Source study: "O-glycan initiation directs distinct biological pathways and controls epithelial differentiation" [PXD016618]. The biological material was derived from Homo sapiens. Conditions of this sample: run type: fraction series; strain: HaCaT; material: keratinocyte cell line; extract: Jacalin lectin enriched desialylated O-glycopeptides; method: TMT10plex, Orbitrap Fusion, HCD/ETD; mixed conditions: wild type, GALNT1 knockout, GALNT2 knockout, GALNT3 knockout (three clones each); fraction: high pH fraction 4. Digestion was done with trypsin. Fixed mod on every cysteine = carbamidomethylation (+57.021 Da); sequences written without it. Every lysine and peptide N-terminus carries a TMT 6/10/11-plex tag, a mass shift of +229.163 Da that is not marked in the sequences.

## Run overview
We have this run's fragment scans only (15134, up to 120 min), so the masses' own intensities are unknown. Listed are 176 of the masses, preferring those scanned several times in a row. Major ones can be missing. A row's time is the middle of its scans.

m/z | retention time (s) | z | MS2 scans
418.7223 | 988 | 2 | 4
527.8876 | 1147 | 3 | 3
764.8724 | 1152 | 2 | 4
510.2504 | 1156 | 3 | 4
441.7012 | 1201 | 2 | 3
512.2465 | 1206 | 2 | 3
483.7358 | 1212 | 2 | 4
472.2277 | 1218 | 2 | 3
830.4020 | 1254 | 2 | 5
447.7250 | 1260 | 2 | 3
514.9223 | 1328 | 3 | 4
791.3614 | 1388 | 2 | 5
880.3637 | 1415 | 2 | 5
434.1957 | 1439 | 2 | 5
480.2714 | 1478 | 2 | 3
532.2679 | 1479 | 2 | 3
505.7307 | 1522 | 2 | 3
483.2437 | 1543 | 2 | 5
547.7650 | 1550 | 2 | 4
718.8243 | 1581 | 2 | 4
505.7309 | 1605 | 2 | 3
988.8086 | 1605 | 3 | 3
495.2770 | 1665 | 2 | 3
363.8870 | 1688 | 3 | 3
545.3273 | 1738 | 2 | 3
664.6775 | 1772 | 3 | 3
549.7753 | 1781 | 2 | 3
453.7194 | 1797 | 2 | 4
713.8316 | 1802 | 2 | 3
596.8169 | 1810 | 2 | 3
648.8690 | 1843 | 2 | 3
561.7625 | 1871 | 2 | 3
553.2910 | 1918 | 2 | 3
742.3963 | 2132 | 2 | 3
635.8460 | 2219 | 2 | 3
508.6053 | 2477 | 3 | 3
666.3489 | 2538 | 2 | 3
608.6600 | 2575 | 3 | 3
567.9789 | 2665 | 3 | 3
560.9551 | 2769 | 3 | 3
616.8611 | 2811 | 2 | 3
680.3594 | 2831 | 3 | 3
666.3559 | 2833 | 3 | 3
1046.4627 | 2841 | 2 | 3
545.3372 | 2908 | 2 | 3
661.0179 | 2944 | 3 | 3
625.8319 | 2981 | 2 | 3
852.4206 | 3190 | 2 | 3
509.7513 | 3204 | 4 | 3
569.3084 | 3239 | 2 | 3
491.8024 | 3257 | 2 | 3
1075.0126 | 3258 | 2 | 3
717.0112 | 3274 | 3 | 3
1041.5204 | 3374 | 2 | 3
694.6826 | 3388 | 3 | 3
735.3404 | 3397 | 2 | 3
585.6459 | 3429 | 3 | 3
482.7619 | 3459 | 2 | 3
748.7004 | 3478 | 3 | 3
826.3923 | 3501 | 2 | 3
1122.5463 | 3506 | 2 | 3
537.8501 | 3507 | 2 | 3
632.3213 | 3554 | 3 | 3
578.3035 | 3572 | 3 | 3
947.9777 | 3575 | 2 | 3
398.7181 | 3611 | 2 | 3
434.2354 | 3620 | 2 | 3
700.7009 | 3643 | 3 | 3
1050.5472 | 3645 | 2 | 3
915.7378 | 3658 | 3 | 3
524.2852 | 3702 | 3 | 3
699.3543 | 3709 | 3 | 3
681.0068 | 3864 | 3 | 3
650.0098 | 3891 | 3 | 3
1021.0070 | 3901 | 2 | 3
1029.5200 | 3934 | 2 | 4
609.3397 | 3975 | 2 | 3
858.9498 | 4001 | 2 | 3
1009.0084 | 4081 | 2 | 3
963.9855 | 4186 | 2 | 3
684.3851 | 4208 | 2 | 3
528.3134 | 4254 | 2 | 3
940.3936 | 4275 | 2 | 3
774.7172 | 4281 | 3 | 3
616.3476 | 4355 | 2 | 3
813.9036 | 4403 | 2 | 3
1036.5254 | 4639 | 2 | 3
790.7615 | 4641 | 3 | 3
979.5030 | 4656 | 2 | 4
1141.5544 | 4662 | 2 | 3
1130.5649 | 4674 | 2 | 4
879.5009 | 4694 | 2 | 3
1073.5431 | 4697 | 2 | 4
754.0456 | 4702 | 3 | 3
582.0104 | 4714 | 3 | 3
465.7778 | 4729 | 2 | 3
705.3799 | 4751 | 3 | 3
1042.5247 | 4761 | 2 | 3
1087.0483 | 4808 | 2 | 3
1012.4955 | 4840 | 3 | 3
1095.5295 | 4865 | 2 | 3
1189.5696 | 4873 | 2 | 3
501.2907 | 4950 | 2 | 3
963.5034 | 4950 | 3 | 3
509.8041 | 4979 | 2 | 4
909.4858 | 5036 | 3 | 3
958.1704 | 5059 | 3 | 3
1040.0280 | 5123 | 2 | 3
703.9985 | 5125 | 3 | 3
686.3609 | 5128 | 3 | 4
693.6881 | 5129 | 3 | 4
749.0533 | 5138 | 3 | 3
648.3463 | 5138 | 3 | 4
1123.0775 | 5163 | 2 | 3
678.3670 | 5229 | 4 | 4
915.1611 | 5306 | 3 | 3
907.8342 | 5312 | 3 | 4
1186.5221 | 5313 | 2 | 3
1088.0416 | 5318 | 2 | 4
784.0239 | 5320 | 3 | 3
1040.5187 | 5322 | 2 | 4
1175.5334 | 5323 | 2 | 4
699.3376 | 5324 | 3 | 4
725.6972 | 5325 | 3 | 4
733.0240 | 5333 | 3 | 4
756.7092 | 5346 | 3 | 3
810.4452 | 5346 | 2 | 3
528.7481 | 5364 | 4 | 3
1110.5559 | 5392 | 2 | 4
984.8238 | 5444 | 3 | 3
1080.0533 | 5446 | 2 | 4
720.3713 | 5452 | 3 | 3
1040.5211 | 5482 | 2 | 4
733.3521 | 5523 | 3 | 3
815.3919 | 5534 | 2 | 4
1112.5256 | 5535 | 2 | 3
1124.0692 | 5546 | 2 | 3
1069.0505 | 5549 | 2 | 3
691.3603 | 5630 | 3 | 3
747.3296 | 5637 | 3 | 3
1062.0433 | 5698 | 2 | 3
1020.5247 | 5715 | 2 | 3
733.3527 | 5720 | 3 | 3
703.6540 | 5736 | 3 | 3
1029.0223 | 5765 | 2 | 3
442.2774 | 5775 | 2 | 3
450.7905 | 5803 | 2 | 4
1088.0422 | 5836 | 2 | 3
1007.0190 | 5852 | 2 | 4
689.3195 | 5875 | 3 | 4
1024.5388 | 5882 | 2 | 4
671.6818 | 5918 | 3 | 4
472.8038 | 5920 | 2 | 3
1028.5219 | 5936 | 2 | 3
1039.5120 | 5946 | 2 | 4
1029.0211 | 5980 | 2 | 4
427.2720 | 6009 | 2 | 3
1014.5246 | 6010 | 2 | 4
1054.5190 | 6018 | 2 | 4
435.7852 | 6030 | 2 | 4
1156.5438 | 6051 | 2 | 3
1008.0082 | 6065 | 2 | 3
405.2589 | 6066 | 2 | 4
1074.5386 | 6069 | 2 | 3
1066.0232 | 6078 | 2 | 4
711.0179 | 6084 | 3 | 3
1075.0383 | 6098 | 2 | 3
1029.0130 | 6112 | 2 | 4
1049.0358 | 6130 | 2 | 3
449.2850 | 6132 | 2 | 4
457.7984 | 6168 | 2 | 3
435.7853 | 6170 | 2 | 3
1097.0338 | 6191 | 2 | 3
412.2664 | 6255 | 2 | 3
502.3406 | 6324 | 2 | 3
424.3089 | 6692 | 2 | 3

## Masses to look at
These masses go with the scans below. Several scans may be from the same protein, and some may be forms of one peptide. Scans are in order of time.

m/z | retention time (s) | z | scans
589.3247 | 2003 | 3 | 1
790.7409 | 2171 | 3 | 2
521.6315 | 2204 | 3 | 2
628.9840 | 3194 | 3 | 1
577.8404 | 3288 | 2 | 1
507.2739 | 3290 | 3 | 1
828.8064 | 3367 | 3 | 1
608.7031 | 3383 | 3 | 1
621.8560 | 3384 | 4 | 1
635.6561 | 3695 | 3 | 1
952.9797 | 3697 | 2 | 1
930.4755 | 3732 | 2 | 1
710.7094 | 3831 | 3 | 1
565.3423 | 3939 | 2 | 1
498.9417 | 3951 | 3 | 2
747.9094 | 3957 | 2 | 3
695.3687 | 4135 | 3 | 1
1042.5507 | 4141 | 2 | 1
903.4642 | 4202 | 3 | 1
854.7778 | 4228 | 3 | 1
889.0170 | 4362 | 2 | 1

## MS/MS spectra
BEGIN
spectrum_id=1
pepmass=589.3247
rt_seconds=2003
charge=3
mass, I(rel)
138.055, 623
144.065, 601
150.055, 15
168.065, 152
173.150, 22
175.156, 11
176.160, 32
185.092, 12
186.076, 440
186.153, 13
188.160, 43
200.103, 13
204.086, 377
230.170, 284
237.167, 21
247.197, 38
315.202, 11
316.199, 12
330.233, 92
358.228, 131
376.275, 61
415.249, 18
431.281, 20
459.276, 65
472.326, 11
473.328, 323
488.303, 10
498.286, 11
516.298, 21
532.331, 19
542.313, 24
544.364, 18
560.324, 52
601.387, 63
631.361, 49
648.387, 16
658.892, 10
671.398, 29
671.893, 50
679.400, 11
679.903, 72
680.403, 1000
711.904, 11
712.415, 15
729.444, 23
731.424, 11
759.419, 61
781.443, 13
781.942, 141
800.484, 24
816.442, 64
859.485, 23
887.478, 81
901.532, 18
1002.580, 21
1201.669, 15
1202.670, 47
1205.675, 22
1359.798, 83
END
Interpretation: QTTAQGAPK plus O-linked sugar of composition HexNAc2 (+406.159 Da), site not determined
Certainty: fairly confident
Protein: Polypeptide N-acetylgalactosaminyltransferase 5 (GALNT5, Q7Z7M9)
Identified fragments:
Y0++: 680.403
oxonium HexNAc fragment: 138.055
oxonium HexNAc fragment: 144.065
oxonium HexNAc-H2O: 186.076
oxonium HexNAc: 204.086
y2: 473.328
whole tag: 230.170
oxonium HexNAc-2H2O: 168.065
Y1++: 781.942
b1: 358.228
a1: 330.233
Y0: 1359.798
b7: 887.478
b2: 459.276
b6: 816.442
y4: 601.387
b5: 759.419
y1: 376.275
b3: 560.324
b4: 631.361
y6: 800.484
b3-H2O: 542.313
y5: 729.444
a7: 859.485
y2++: 237.167
y8: 1002.580
a2: 431.281
a3: 532.331
y7: 901.532
y3: 544.364
y5-NH3: 712.415
AQ internal: 200.103
a5: 731.424

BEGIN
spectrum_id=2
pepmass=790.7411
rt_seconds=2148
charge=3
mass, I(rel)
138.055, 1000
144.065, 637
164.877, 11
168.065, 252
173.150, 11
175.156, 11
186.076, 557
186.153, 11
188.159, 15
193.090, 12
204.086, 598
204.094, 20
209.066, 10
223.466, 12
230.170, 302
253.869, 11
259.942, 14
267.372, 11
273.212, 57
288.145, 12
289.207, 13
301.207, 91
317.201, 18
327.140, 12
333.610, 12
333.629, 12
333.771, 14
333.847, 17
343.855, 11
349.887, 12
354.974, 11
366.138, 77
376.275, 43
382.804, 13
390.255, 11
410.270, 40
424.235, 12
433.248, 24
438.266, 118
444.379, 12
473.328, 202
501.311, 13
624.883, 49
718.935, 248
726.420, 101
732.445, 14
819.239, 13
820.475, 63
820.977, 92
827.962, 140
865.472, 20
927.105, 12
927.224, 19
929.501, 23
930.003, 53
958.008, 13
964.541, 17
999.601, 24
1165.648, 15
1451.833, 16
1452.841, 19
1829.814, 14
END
Interpretation: AHPASTAVPK plus O-linked sugar of composition HexNAc3Hex2 (+933.344 Da), site not determined
Certainty: fairly confident
Protein: Polypeptide N-acetylgalactosaminyltransferase 5 (GALNT5, Q7Z7M9)
Identified fragments:
oxonium HexNAc fragment: 138.055
oxonium HexNAc fragment: 144.065
oxonium HexNAc: 204.086
oxonium HexNAc-H2O: 186.076
whole tag: 230.170
oxonium HexNAc-2H2O: 168.065
Y0++: 718.935
y2: 473.328
b2: 438.266
Y1++ M+1: 820.977
b1: 301.207
oxonium HexHexNAc: 366.138
Y1++: 820.475
a1: 273.212
y1: 376.275
a2: 410.270
y8: 999.601
b7: 865.472
b8: 964.541
b7-H2O++: 424.235

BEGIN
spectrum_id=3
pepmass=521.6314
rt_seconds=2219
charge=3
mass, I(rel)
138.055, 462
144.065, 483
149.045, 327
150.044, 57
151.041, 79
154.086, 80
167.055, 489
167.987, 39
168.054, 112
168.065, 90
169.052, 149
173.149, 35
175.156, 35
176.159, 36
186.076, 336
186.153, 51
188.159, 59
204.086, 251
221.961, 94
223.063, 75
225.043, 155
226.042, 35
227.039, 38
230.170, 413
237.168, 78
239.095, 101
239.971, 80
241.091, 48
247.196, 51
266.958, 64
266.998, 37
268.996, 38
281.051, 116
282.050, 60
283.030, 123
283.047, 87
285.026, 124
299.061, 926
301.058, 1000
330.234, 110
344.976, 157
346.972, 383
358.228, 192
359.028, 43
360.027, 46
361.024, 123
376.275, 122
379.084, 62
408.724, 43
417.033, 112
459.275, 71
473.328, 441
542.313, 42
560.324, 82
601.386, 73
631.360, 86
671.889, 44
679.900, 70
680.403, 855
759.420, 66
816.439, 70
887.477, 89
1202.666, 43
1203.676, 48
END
Interpretation: QTTAQGAPK with O-linked sugar of composition HexNAc1 (+203.079 Da) (unlocalised)
Certainty: fairly confident
Protein: Polypeptide N-acetylgalactosaminyltransferase 5 (GALNT5, Q7Z7M9)
Identified fragments:
Y0++: 680.403
oxonium HexNAc fragment: 144.065
oxonium HexNAc fragment: 138.055
y2: 473.328
whole tag: 230.170
oxonium HexNAc-H2O: 186.076
oxonium HexNAc: 204.086
b1: 358.228
y1: 376.275
a1: 330.234
oxonium HexNAc-2H2O: 168.065
b7: 887.477
b4: 631.360
b3: 560.324
y2++: 237.168
y4: 601.386
b2: 459.275
b6: 816.439
b5: 759.420
b3-H2O: 542.313

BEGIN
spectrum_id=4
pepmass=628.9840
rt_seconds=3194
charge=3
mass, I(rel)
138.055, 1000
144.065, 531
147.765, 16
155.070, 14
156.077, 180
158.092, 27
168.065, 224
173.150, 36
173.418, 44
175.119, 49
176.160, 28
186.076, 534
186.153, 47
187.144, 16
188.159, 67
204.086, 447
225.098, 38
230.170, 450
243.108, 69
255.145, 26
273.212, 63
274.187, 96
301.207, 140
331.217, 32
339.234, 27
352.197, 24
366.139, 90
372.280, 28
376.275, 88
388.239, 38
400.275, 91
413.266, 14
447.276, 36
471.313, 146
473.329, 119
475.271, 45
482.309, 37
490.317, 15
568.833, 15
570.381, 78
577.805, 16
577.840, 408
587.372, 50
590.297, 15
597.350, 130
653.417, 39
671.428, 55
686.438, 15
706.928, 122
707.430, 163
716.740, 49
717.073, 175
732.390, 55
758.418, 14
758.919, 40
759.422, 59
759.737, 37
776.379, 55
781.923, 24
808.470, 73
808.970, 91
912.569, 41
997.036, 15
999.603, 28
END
Interpretation: AVAVTLQSH plus O-linked sugar of composition HexNAc2Hex2 (+730.264 Da), site not determined
Certainty: fairly confident
Protein: Protein YIPF3 (YIPF3, Q9GZM5)
Identified fragments:
oxonium HexNAc fragment: 138.055
oxonium HexNAc-H2O: 186.076
oxonium HexNAc fragment: 144.065
whole tag: 230.170
oxonium HexNAc: 204.086
Y0++: 577.840
oxonium HexNAc-2H2O: 168.065
y1: 156.077
b3: 471.313
b1: 301.207
b2: 400.275
oxonium HexHexNAc: 366.139
b4: 570.381
y2: 243.108
a1: 273.212
b5: 671.428
b7: 912.569
b5-H2O: 653.417
y2-H2O: 225.098
b8: 999.603
a2: 372.280

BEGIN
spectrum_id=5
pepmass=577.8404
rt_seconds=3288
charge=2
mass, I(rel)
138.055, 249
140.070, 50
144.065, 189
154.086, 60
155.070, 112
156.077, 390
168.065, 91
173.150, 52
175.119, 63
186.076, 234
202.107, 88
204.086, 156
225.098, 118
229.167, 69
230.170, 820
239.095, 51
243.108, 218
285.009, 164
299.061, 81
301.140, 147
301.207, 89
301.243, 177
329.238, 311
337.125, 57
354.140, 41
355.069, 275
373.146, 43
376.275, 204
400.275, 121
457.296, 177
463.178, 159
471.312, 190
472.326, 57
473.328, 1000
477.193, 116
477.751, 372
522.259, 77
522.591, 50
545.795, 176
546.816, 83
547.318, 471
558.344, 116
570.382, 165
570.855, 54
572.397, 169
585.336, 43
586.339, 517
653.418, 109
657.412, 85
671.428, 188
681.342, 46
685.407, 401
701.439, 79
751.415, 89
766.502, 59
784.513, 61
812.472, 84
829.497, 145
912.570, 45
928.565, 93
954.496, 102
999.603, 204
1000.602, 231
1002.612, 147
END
Interpretation: AVAVTLQSH
Certainty: confident
Protein: Protein YIPF3 (YIPF3, Q9GZM5)
Identified fragments:
whole tag: 230.170
y1: 156.077
b8 M+1: 1000.602
y2: 243.108
b8: 999.603
b3: 471.312
b5: 671.428
b4: 570.382
b2: 400.275
y2-H2O: 225.098
b5-H2O: 653.418
b1: 301.207
b6: 784.513
b6-H2O: 766.502
b7: 912.570
y3-NH3: 354.140

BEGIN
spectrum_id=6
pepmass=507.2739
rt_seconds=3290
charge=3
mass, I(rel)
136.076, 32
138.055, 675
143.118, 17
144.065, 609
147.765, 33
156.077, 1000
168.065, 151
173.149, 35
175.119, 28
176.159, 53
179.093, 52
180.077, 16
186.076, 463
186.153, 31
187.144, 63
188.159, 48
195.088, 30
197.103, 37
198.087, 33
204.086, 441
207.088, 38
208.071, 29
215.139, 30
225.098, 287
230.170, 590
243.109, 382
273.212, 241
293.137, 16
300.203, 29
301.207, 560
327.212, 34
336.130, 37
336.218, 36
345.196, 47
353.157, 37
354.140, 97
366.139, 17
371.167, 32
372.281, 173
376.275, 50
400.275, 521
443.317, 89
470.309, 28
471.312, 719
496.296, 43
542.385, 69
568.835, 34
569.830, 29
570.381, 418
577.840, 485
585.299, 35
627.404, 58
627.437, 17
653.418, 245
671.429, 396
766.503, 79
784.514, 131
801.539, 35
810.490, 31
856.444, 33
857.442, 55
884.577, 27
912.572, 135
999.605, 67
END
Interpretation: AVAVTLQSH, carrying O-linked sugar of composition HexNAc1Hex1 (+365.132 Da) at an undetermined site
Certainty: fairly confident
Protein: Protein YIPF3 (YIPF3, Q9GZM5)
Identified fragments:
y1: 156.077
b3: 471.312
oxonium HexNAc fragment: 138.055
oxonium HexNAc fragment: 144.065
whole tag: 230.170
b1: 301.207
b2: 400.275
Y0++: 577.840
oxonium HexNAc-H2O: 186.076
oxonium HexNAc: 204.086
b4: 570.381
b5: 671.429
y2: 243.109
y2-H2O: 225.098
b5-H2O: 653.418
a1: 273.212
a2: 372.281
oxonium HexNAc-2H2O: 168.065
b7: 912.572
b6: 784.514
y3-NH3: 354.140
a3: 443.317
b6-H2O: 766.503
a4: 542.385
b8: 999.605
TL-CO internal: 187.144
y3-H2O: 353.157
y5: 585.299
y3: 371.167
TL internal: 215.139
a7: 884.577
oxonium HexHexNAc: 366.139

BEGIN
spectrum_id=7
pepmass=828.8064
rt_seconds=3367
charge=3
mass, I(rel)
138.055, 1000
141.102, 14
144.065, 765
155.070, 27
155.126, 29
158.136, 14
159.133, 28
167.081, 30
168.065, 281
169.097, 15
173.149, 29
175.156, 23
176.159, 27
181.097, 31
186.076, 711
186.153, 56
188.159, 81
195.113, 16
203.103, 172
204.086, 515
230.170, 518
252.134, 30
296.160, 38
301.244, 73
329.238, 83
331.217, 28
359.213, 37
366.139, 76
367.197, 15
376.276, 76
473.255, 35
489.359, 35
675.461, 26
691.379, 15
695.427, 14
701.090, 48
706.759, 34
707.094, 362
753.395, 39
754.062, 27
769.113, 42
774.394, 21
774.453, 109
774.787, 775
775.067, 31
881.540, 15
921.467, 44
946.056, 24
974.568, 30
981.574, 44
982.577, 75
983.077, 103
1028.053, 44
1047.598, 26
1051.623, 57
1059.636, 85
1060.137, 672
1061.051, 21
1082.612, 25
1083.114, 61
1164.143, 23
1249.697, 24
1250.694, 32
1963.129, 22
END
Interpretation: ENVRKTEESVLK plus O-linked sugar of composition HexNAc1Hex1 (+365.132 Da), site not determined
Certainty: fairly confident
Protein: Polypeptide N-acetylgalactosaminyltransferase 5 (GALNT5, Q7Z7M9)
Identified fragments:
oxonium HexNAc fragment: 138.055
Y1+++: 774.787
oxonium HexNAc fragment: 144.065
oxonium HexNAc-H2O: 186.076
Y0++: 1060.137
whole tag: 230.170
oxonium HexNAc: 204.086
Y0+++: 707.094
oxonium HexNAc-2H2O: 168.065
y1: 376.276
oxonium HexHexNAc: 366.139
b1: 359.213
y2: 489.359
b2: 473.255
a1: 331.217
y4: 675.461

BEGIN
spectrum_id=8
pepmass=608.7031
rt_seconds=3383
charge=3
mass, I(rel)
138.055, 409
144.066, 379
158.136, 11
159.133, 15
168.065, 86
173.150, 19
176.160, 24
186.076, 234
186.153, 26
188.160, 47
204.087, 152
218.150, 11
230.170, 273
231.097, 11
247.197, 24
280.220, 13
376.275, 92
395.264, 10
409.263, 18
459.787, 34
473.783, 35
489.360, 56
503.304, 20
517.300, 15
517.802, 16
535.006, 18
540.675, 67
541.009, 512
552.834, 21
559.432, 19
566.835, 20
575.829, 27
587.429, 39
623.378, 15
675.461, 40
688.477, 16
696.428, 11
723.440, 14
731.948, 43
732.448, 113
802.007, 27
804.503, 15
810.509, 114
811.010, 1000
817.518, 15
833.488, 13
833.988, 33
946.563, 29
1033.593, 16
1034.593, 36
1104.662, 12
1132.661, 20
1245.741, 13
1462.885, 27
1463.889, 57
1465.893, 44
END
Interpretation: KTEESVLK with O-linked sugar of composition HexNAc1 (+203.079 Da); the site is not settled
Certainty: fairly confident
Protein: Polypeptide N-acetylgalactosaminyltransferase 5 (GALNT5, Q7Z7M9)
Identified fragments:
Y0++: 811.010
Y0+++: 541.009
oxonium HexNAc fragment: 138.055
oxonium HexNAc fragment: 144.066
whole tag: 230.170
oxonium HexNAc-H2O: 186.076
oxonium HexNAc: 204.087
y1: 376.275
oxonium HexNAc-2H2O: 168.065
y2: 489.360
y4: 675.461
b1: 587.429
y7: 1034.593
b4++: 473.783
b4: 946.563
b6++: 566.835
b6: 1132.661
a1: 559.432
b3++: 409.263
y7++: 517.802
b5: 1033.593
b2: 688.477
b7++: 623.378
y5: 804.503
b5++: 517.300
b3: 817.518
b7: 1245.741
a6: 1104.662
TE internal: 231.097

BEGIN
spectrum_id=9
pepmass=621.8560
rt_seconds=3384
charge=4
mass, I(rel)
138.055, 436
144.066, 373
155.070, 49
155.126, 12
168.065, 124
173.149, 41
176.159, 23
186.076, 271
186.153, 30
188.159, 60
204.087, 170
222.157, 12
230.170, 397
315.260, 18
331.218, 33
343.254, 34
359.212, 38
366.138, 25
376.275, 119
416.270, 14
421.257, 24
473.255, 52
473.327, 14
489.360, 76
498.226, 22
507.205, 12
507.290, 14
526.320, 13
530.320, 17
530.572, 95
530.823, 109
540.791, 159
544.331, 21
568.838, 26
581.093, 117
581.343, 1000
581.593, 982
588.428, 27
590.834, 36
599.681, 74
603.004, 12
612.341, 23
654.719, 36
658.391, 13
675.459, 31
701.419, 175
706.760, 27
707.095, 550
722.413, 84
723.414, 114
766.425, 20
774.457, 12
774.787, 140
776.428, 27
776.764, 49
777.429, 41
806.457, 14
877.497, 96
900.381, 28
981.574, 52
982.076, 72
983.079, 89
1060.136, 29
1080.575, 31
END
Interpretation: ENVRKTEESVLK, carrying O-linked sugar of composition HexNAc1Hex1 (+365.132 Da) at an undetermined site
Certainty: fairly confident
Protein: Polypeptide N-acetylgalactosaminyltransferase 5 (GALNT5, Q7Z7M9)
Identified fragments:
Y1++++: 581.343
Y1++++ M+1: 581.593
Y0+++: 707.095
oxonium HexNAc fragment: 138.055
whole tag: 230.170
oxonium HexNAc fragment: 144.066
oxonium HexNAc-H2O: 186.076
oxonium HexNAc: 204.087
Y1+++: 774.787
oxonium HexNAc-2H2O: 168.065
y1: 376.275
Y0++++ M+1: 530.823
Y0++++: 530.572
y2: 489.360
b2: 473.255
b1: 359.212
a1: 331.218
y4: 675.459
Y0++: 1060.136
y3: 588.428
oxonium HexHexNAc: 366.138
a3: 544.331
b9++: 766.425
b7++: 658.391

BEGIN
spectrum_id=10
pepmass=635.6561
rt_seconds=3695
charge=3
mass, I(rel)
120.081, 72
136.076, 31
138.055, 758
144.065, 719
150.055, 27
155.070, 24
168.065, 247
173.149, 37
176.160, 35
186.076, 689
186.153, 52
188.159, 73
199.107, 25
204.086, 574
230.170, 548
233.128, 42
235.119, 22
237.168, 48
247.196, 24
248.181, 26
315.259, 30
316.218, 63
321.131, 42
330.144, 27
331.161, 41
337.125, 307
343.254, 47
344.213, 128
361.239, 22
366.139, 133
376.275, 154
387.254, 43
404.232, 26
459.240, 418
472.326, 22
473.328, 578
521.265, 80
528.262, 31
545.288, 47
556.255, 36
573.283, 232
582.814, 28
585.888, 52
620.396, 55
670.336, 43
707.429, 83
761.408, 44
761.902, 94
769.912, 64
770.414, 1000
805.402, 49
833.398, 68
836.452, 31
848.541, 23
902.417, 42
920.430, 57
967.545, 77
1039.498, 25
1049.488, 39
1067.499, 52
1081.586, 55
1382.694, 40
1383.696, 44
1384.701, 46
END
Interpretation: NDNPYS(O-HexNAc1Hex1)FPK
Certainty: fairly confident
Protein: Polypeptide N-acetylgalactosaminyltransferase 5 (GALNT5, Q7Z7M9)
Identified fragments:
Y0++: 770.414
oxonium HexNAc fragment: 138.055
oxonium HexNAc fragment: 144.065
oxonium HexNAc-H2O: 186.076
y2: 473.328
oxonium HexNAc: 204.086
whole tag: 230.170
b2: 459.240
oxonium HexNAc-2H2O: 168.065
b3: 573.283
y1: 376.275
oxonium HexHexNAc: 366.139
b1: 344.213
y4: 707.429
y6: 967.545
immonium F: 120.081
b5: 833.398
a1: 316.218
b6: 920.430
y3: 620.396
y7: 1081.586
b7: 1067.499
a5: 805.402
y2++: 237.168
a3: 545.288
b4: 670.336
b6-H2O: 902.417
b7-H2O: 1049.488
b3-NH3: 556.255
immonium Y: 136.076
a7: 1039.498

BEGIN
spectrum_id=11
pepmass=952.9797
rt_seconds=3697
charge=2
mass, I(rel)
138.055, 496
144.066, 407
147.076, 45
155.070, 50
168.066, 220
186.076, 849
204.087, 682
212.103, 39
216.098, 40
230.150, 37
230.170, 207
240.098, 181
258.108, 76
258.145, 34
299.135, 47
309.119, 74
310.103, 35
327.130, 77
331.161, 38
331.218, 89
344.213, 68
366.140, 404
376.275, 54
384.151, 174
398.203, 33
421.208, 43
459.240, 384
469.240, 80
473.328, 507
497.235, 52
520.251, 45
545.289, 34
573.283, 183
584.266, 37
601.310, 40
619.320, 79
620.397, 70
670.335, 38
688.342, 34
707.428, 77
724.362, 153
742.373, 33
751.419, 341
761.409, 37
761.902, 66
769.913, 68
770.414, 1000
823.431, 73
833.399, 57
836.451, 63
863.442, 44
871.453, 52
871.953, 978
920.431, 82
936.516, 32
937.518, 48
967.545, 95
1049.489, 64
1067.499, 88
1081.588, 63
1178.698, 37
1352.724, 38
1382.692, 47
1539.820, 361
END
Interpretation: NDNPYS(O-HexNAc1Hex1)FPK
Certainty: fairly confident
Protein: Polypeptide N-acetylgalactosaminyltransferase 5 (GALNT5, Q7Z7M9)
Identified fragments:
Y0++: 770.414
Y1++: 871.953
oxonium HexNAc-H2O: 186.076
oxonium HexNAc: 204.087
y2: 473.328
oxonium HexNAc fragment: 138.055
oxonium HexNAc fragment: 144.066
oxonium HexHexNAc: 366.140
b2: 459.240
Y0: 1539.820
oxonium HexNAc-2H2O: 168.066
whole tag: 230.170
b3: 573.283
y6: 967.545
b7: 1067.499
b6: 920.431
y4: 707.428
DNP internal: 327.130
y3: 620.397
b1: 344.213
b7-H2O: 1049.489
y7: 1081.588
b5: 833.399
y1: 376.275
NP internal: 212.103
b4: 670.335
a3: 545.289

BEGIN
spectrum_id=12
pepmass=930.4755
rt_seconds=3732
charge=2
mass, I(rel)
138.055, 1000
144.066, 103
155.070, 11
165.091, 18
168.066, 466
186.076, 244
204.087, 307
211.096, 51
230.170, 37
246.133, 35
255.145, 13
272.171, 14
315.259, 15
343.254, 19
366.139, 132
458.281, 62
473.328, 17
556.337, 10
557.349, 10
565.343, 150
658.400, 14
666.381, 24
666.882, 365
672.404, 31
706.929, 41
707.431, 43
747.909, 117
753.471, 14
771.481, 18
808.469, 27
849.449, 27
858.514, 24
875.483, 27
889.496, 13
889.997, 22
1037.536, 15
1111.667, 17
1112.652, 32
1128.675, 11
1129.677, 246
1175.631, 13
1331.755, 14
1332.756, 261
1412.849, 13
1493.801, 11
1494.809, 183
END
Interpretation: IDVTLSPR plus O-linked sugar of composition HexNAc2Hex2 (+730.264 Da), site not determined
Certainty: fairly confident
Protein: Polypeptide N-acetylgalactosaminyltransferase 5 (GALNT5, Q7Z7M9)
Identified fragments:
oxonium HexNAc fragment: 138.055
oxonium HexNAc-2H2O: 168.066
Y1++: 666.882
oxonium HexNAc: 204.087
Y1: 1332.756
Y0: 1129.677
oxonium HexNAc-H2O: 186.076
Y0++: 565.343
oxonium HexHexNAc: 366.139
oxonium HexNAc fragment: 144.066
b2: 458.281
whole tag: 230.170
y6: 672.404
b6: 858.514
b1: 343.254
b5: 771.481
a1: 315.259
b4: 658.400
y2: 272.171
b5-H2O: 753.471
y2-NH3: 255.145
b3: 557.349

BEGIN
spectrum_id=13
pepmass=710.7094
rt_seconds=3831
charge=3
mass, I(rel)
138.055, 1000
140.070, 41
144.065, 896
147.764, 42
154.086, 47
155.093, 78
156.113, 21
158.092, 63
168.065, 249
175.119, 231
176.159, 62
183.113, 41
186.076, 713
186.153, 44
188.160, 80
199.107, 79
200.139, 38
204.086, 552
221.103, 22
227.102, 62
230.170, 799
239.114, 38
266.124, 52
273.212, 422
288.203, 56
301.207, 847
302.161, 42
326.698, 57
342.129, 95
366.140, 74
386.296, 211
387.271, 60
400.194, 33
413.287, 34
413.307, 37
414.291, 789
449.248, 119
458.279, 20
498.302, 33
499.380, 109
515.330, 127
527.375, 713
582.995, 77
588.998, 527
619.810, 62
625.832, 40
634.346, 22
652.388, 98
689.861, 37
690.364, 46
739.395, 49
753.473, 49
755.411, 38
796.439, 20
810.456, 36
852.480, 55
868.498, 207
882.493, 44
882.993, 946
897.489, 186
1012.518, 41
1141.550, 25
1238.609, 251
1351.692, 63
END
Interpretation: ALLPEDSGTHQVLR with O-linked sugar of composition HexNAc1Hex1 (+365.132 Da) (unlocalised)
Certainty: fairly confident
Protein: Polypeptide N-acetylgalactosaminyltransferase 5 (GALNT5, Q7Z7M9)
Identified fragments:
oxonium HexNAc fragment: 138.055
Y0++: 882.993
oxonium HexNAc fragment: 144.065
b1: 301.207
whole tag: 230.170
b2: 414.291
b3: 527.375
oxonium HexNAc-H2O: 186.076
oxonium HexNAc: 204.086
Y0+++: 588.998
a1: 273.212
y11: 1238.609
oxonium HexNAc-2H2O: 168.065
y1: 175.119
a2: 386.296
b6: 868.498
y8: 897.489
y4: 515.330
y8++: 449.248
a3: 499.380
y5: 652.388
PED internal: 342.129
PE-CO internal: 199.107
oxonium HexHexNAc: 366.140
y12: 1351.692
y1-NH3: 158.092
y11++: 619.810
PE internal: 227.102
y3: 387.271
y5++: 326.698
y2: 288.203
HQ internal: 266.124
b5: 753.473
b12++: 739.395
b11++ M+1: 690.364
y9: 1012.518
b10++: 625.832
TH internal: 239.114
b11++: 689.861
y7: 810.456
y4-NH3: 498.302
y10: 1141.550
TH-H2O internal: 221.103

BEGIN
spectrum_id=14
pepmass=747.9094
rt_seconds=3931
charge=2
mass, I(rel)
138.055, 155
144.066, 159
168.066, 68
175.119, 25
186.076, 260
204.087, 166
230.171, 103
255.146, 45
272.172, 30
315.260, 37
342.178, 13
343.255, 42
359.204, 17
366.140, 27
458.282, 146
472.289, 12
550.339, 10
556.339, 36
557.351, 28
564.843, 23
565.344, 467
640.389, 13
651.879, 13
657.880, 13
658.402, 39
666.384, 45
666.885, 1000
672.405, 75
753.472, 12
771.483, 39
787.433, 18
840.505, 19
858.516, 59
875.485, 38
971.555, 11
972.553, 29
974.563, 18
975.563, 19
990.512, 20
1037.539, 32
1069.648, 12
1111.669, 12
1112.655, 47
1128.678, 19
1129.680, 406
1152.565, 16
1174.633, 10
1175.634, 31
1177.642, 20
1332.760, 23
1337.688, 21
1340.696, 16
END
Interpretation: IDVTLSPR + O-linked sugar of composition HexNAc1Hex1 (+365.132 Da) (site open)
Certainty: fairly confident
Protein: Polypeptide N-acetylgalactosaminyltransferase 5 (GALNT5, Q7Z7M9)
Identified fragments:
Y1++: 666.885
Y0++: 565.344
Y0: 1129.680
oxonium HexNAc-H2O: 186.076
oxonium HexNAc: 204.087
oxonium HexNAc fragment: 144.066
oxonium HexNAc fragment: 138.055
b2: 458.282
whole tag: 230.171
y6: 672.405
oxonium HexNAc-2H2O: 168.066
b6: 858.516
y2-NH3: 255.146
b1: 343.255
b5: 771.483
b4: 658.402
a1: 315.260
y2: 272.172
b3: 557.351
oxonium HexHexNAc: 366.140
y1: 175.119
Y1: 1332.760
b6-H2O: 840.505
y7: 787.433
y3: 359.204
b4-H2O: 640.389
y3-NH3: 342.178
b5-H2O: 753.472
y4: 472.289

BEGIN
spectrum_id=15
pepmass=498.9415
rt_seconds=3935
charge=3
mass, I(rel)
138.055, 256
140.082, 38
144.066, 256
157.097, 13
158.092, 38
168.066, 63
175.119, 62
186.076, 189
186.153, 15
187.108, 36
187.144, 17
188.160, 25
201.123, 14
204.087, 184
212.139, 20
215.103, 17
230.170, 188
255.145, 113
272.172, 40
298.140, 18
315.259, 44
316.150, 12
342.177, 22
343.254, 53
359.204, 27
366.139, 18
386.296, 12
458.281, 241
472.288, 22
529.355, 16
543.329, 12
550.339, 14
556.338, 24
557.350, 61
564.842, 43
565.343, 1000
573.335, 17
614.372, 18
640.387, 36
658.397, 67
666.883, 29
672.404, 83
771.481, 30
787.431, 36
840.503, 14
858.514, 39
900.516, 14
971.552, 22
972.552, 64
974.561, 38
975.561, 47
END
Interpretation: IDVTLSPR plus O-linked sugar of composition HexNAc1Hex1 (+365.132 Da), site not determined
Certainty: fairly confident
Protein: Polypeptide N-acetylgalactosaminyltransferase 5 (GALNT5, Q7Z7M9)
Identified fragments:
Y0++: 565.343
oxonium HexNAc fragment: 144.066
oxonium HexNAc fragment: 138.055
b2: 458.281
oxonium HexNAc-H2O: 186.076
whole tag: 230.170
oxonium HexNAc: 204.087
y2-NH3: 255.145
y6: 672.404
b4: 658.397
oxonium HexNAc-2H2O: 168.066
y1: 175.119
b3: 557.350
b1: 343.254
a1: 315.259
y2: 272.172
b6: 858.514
y1-NH3: 158.092
DV-CO internal: 187.108
b4-H2O: 640.387
y7: 787.431
b5: 771.481
Y1++: 666.883
y3: 359.204
y4: 472.288
y3-NH3: 342.177
oxonium HexHexNAc: 366.139
DVT-H2O internal: 298.140
y5: 573.335
DV internal: 215.103
a3: 529.355
b6-H2O: 840.503
VT internal: 201.123
DVT internal: 316.150

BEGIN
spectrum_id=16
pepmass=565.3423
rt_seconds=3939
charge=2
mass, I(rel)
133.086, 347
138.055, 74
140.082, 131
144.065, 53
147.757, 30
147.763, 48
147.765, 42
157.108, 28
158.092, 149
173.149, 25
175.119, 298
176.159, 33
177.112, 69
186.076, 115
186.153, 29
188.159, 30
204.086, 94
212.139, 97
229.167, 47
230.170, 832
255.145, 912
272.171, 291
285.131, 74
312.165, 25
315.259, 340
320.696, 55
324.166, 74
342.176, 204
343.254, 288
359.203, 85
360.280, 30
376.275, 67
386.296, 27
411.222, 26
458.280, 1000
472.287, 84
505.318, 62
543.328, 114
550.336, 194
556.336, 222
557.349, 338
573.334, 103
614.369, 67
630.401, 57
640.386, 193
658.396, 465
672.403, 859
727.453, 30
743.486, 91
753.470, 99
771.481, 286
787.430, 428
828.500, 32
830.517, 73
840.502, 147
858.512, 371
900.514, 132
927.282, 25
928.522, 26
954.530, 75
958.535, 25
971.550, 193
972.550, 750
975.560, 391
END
Interpretation: IDVTLSPR
Certainty: confident
Protein: Polypeptide N-acetylgalactosaminyltransferase 5 (GALNT5, Q7Z7M9)
Identified fragments:
b2: 458.280
y2-NH3: 255.145
y6: 672.403
whole tag: 230.170
b4: 658.396
y7: 787.430
b6: 858.512
a1: 315.259
b3: 557.349
y1: 175.119
y2: 272.171
b1: 343.254
b5: 771.481
precursor-H2O++: 556.336
y3-NH3: 342.176
b4-H2O: 640.386
y1-NH3: 158.092
b6-H2O: 840.502
y5: 573.334
b5-H2O: 753.470
a5: 743.486
y3: 359.203
y4: 472.287
a6: 830.517
a4: 630.401
y1-H2O: 157.108

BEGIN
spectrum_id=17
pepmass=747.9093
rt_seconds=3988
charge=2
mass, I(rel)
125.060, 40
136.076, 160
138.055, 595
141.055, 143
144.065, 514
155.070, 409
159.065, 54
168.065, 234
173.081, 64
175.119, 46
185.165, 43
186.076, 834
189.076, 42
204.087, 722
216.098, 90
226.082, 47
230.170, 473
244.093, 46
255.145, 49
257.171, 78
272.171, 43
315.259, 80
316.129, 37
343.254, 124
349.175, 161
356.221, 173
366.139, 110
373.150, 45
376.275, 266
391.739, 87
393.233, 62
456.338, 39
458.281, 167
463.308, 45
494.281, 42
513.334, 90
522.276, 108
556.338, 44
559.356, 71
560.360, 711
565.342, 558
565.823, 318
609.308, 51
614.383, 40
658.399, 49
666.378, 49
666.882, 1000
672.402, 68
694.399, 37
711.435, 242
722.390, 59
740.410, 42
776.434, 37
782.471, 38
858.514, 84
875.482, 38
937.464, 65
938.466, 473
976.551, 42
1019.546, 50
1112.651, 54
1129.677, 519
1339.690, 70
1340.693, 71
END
Interpretation: IDVTLSPR plus O-linked sugar of composition HexNAc1Hex1 (+365.132 Da), site not determined
Certainty: fairly confident
Protein: Polypeptide N-acetylgalactosaminyltransferase 5 (GALNT5, Q7Z7M9)
Identified fragments:
Y1++: 666.882
oxonium HexNAc-H2O: 186.076
oxonium HexNAc: 204.087
oxonium HexNAc fragment: 138.055
Y0++: 565.342
Y0: 1129.677
oxonium HexNAc fragment: 144.065
whole tag: 230.170
oxonium HexNAc-2H2O: 168.065
b2: 458.281
b1: 343.254
oxonium HexHexNAc: 366.139
b6: 858.514
a1: 315.259
y6: 672.402
y2-NH3: 255.145
b4: 658.399
y1: 175.119
y2: 272.171

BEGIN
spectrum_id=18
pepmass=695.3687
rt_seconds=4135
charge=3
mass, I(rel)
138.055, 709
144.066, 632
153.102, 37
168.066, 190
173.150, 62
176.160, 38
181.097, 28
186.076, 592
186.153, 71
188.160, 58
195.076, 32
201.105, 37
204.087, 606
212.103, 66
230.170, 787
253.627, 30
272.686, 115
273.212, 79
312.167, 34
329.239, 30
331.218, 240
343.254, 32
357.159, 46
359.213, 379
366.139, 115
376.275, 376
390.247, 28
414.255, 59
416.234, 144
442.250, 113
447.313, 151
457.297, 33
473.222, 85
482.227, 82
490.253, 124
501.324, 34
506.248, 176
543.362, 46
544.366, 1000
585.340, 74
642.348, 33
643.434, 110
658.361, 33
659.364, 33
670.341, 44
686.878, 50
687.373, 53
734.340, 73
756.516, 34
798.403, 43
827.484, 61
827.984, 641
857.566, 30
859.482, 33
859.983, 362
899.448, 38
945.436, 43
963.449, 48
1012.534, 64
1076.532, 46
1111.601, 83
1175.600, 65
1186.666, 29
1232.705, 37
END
Interpretation: EM(ox)PMQT(O-HexNAc1Hex1)LVPAK
Certainty: fairly confident
Protein: Prosaposin (PSAP, P07602)
Identified fragments:
y3: 544.366
whole tag: 230.170
oxonium HexNAc fragment: 138.055
oxonium HexNAc fragment: 144.066
oxonium HexNAc: 204.087
oxonium HexNAc-H2O: 186.076
b1: 359.213
y1: 376.275
Y0++: 859.983
a1: 331.218
oxonium HexNAc-2H2O: 168.066
b2: 506.248
y2: 447.313
y3++: 272.686
oxonium HexHexNAc: 366.139
b2-CH4SO: 442.250
y4: 643.434
b8-CH4SO: 1111.601
b4: 734.340
b8: 1175.600
b7-CH4SO: 1012.534
b6: 963.449
b7: 1076.532
PMQ internal: 357.159
b4-CH4SO: 670.341
b5-CH4SO: 798.403
b6-H2O: 945.436
b6-CH4SO: 899.448
y5: 756.516
y6: 857.566

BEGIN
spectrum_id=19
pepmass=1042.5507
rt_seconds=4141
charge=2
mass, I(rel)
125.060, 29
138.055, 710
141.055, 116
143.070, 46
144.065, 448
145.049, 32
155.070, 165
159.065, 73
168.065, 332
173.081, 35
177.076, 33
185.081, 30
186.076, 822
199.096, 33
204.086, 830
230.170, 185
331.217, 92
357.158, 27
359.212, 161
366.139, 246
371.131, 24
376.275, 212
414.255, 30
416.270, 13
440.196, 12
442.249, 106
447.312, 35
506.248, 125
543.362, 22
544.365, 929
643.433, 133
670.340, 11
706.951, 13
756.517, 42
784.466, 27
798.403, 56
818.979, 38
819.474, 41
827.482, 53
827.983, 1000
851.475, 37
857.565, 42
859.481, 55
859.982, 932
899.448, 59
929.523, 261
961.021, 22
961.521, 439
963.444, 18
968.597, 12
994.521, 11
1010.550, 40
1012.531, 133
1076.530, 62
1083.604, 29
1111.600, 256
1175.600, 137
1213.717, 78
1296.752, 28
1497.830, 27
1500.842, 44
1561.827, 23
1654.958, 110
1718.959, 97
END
Interpretation: EM(ox)PMQT(O-HexNAc1Hex1)LVPAK
Certainty: fairly confident
Protein: Prosaposin (PSAP, P07602)
Identified fragments:
Y0++: 859.982
y3: 544.365
oxonium HexNAc: 204.086
oxonium HexNAc-H2O: 186.076
oxonium HexNAc fragment: 138.055
oxonium HexNAc fragment: 144.065
Y1++: 961.521
oxonium HexNAc-2H2O: 168.065
b8-CH4SO: 1111.600
oxonium HexHexNAc: 366.139
y1: 376.275
whole tag: 230.170
b1: 359.212
b8: 1175.600
b7-CH4SO: 1012.531
y4: 643.433
b2: 506.248
b2-CH4SO: 442.249
Y0: 1718.959
a1: 331.217
y9: 1213.717
b7: 1076.530
b6-CH4SO: 899.448
b5-CH4SO: 798.403
y6: 857.565
y5: 756.517
precursor-CH4SO++: 1010.550
y2: 447.312
y10-CH4SO: 1296.752
PMQ internal: 357.158
b6: 963.444
y7-NH3: 968.597
b4-CH4SO: 670.340

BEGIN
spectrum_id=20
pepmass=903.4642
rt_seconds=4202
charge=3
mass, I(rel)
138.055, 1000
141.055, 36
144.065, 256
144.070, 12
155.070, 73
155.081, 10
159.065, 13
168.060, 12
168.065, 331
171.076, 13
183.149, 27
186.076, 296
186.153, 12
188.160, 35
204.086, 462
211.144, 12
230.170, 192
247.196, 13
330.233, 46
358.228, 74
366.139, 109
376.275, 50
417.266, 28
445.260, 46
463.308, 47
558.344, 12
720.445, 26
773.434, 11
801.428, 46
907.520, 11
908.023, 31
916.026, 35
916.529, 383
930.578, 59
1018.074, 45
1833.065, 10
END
Interpretation: QSINETPLGSLSK, glycosylated (about 876 Da of glycan, composition uncertain)
Certainty: fairly confident
Protein: Polypeptide N-acetylgalactosaminyltransferase 5 (GALNT5, Q7Z7M9)
Identified fragments:
oxonium HexNAc fragment: 138.055
oxonium HexNAc: 204.086
Y0++: 916.529
oxonium HexNAc-2H2O: 168.065
oxonium HexNAc-H2O: 186.076
oxonium HexNAc fragment: 144.065
whole tag: 230.170
oxonium HexHexNAc: 366.139
b1: 358.228
y7: 930.578
y1: 376.275
y2: 463.308
a1: 330.233
b2: 445.260
b5: 801.428
Y1++: 1018.074
y6++: 417.266
PL-CO internal: 183.149
y5: 720.445
PL internal: 211.144
b3: 558.344
a5: 773.434

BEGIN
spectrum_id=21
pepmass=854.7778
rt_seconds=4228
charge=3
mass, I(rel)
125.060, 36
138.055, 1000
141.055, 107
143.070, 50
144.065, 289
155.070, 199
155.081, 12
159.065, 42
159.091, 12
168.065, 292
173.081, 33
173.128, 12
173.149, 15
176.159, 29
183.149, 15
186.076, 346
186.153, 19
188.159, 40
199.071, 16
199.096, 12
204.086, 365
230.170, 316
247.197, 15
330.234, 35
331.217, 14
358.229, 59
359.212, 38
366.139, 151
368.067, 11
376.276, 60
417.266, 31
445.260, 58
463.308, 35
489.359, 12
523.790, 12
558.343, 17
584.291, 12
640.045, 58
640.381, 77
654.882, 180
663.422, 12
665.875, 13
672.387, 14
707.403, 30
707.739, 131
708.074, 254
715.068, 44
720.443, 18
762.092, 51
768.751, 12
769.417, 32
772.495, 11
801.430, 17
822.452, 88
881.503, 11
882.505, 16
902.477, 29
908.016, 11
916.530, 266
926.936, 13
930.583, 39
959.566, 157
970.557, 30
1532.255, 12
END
Interpretation: no confident match

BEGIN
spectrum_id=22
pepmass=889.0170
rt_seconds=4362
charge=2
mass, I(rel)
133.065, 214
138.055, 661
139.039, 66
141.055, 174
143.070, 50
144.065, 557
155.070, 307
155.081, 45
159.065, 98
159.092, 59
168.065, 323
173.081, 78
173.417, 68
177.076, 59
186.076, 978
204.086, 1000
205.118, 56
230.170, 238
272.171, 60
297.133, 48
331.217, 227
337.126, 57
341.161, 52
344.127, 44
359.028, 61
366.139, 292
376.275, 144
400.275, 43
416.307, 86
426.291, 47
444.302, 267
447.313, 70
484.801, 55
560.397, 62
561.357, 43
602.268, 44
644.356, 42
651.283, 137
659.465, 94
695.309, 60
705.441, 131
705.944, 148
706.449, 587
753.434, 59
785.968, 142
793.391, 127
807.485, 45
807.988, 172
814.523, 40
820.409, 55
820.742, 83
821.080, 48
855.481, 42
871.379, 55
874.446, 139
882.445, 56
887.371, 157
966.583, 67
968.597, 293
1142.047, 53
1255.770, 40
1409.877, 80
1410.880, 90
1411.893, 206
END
Interpretation: T(O-HexNAc1Hex1)IPPDVIAK
Certainty: fairly confident
Protein: Polypeptide N-acetylgalactosaminyltransferase 5 (GALNT5, Q7Z7M9)
Identified fragments:
oxonium HexNAc: 204.086
oxonium HexNAc-H2O: 186.076
oxonium HexNAc fragment: 138.055
Y0++: 706.449
oxonium HexNAc fragment: 144.065
oxonium HexNAc-2H2O: 168.065
y7: 968.597
oxonium HexHexNAc: 366.139
b2: 444.302
whole tag: 230.170
b1: 331.217
Y0: 1411.893
Y1++: 807.988
y1: 376.275
y4: 659.465
a2: 416.307
y2: 447.313
y3: 560.397
b5: 753.434
y7++: 484.801
b2-H2O: 426.291

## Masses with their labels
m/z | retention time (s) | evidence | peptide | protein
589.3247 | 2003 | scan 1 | QTTAQGAPK, carrying O-linked sugar of composition HexNAc2 (+406.159 Da) at an undetermined site | GALNT5
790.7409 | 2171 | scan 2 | AHPASTAVPK + O-linked sugar of composition HexNAc3Hex2 (+933.344 Da) (site open) | GALNT5
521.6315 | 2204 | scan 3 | QTTAQGAPK, carrying O-linked sugar of composition HexNAc1 (+203.079 Da) at an undetermined site | GALNT5
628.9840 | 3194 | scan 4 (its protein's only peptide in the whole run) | AVAVTLQSH plus O-linked sugar of composition HexNAc2Hex2 (+730.264 Da), site not determined | YIPF3 (rests on one peptide)
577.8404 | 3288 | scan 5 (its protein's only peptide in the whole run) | AVAVTLQSH | YIPF3 (rests on one peptide)
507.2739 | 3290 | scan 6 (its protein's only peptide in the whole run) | AVAVTLQSH with O-linked sugar of composition HexNAc1Hex1 (+365.132 Da) (unlocalised) | YIPF3 (rests on one peptide)
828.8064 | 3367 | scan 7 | ENVRKTEESVLK, carrying O-linked sugar of composition HexNAc1Hex1 (+365.132 Da) at an undetermined site | GALNT5
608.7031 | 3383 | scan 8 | KTEESVLK plus O-linked sugar of composition HexNAc1 (+203.079 Da), site not determined | GALNT5
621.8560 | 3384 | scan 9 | ENVRKTEESVLK, carrying O-linked sugar of composition HexNAc1Hex1 (+365.132 Da) at an undetermined site | GALNT5
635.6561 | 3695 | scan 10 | NDNPYS(O-HexNAc1Hex1)FPK | GALNT5
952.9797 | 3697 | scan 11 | NDNPYS(O-HexNAc1Hex1)FPK | GALNT5
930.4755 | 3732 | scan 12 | IDVTLSPR, carrying O-linked sugar of composition HexNAc2Hex2 (+730.264 Da) at an undetermined site | GALNT5
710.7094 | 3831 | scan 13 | ALLPEDSGTHQVLR with O-linked sugar of composition HexNAc1Hex1 (+365.132 Da); the site is not settled | GALNT5
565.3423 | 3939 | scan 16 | IDVTLSPR | GALNT5
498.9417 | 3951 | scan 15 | IDVTLSPR plus O-linked sugar of composition HexNAc1Hex1 (+365.132 Da), site not determined | GALNT5
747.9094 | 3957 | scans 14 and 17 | IDVTLSPR and O-linked sugar of composition HexNAc1Hex1 (+365.132 Da), position not fixed by the fragments | GALNT5
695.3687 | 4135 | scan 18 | EM(ox)PMQT(O-HexNAc1Hex1)LVPAK | PSAP
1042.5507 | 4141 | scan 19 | EM(ox)PMQT(O-HexNAc1Hex1)LVPAK | PSAP
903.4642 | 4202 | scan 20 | QSINETPLGSLSK plus an N-glycan near 876 Da; its composition is open | GALNT5
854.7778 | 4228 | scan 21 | no label | -
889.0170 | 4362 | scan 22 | T(O-HexNAc1Hex1)IPPDVIAK | GALNT5

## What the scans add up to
- Scans 1, 2, 3, 7, 8, 9, 10, 11, 12, 13, 14, 15, 16, 17, 20 and 22: 9 peptides of Polypeptide N-acetylgalactosaminyltransferase 5 (GALNT5, Q7Z7M9). These scans cover residues 89-100, 162-170, 239-248, 291-303, 412-433, 648-656 and 727-735 of its 940 residues.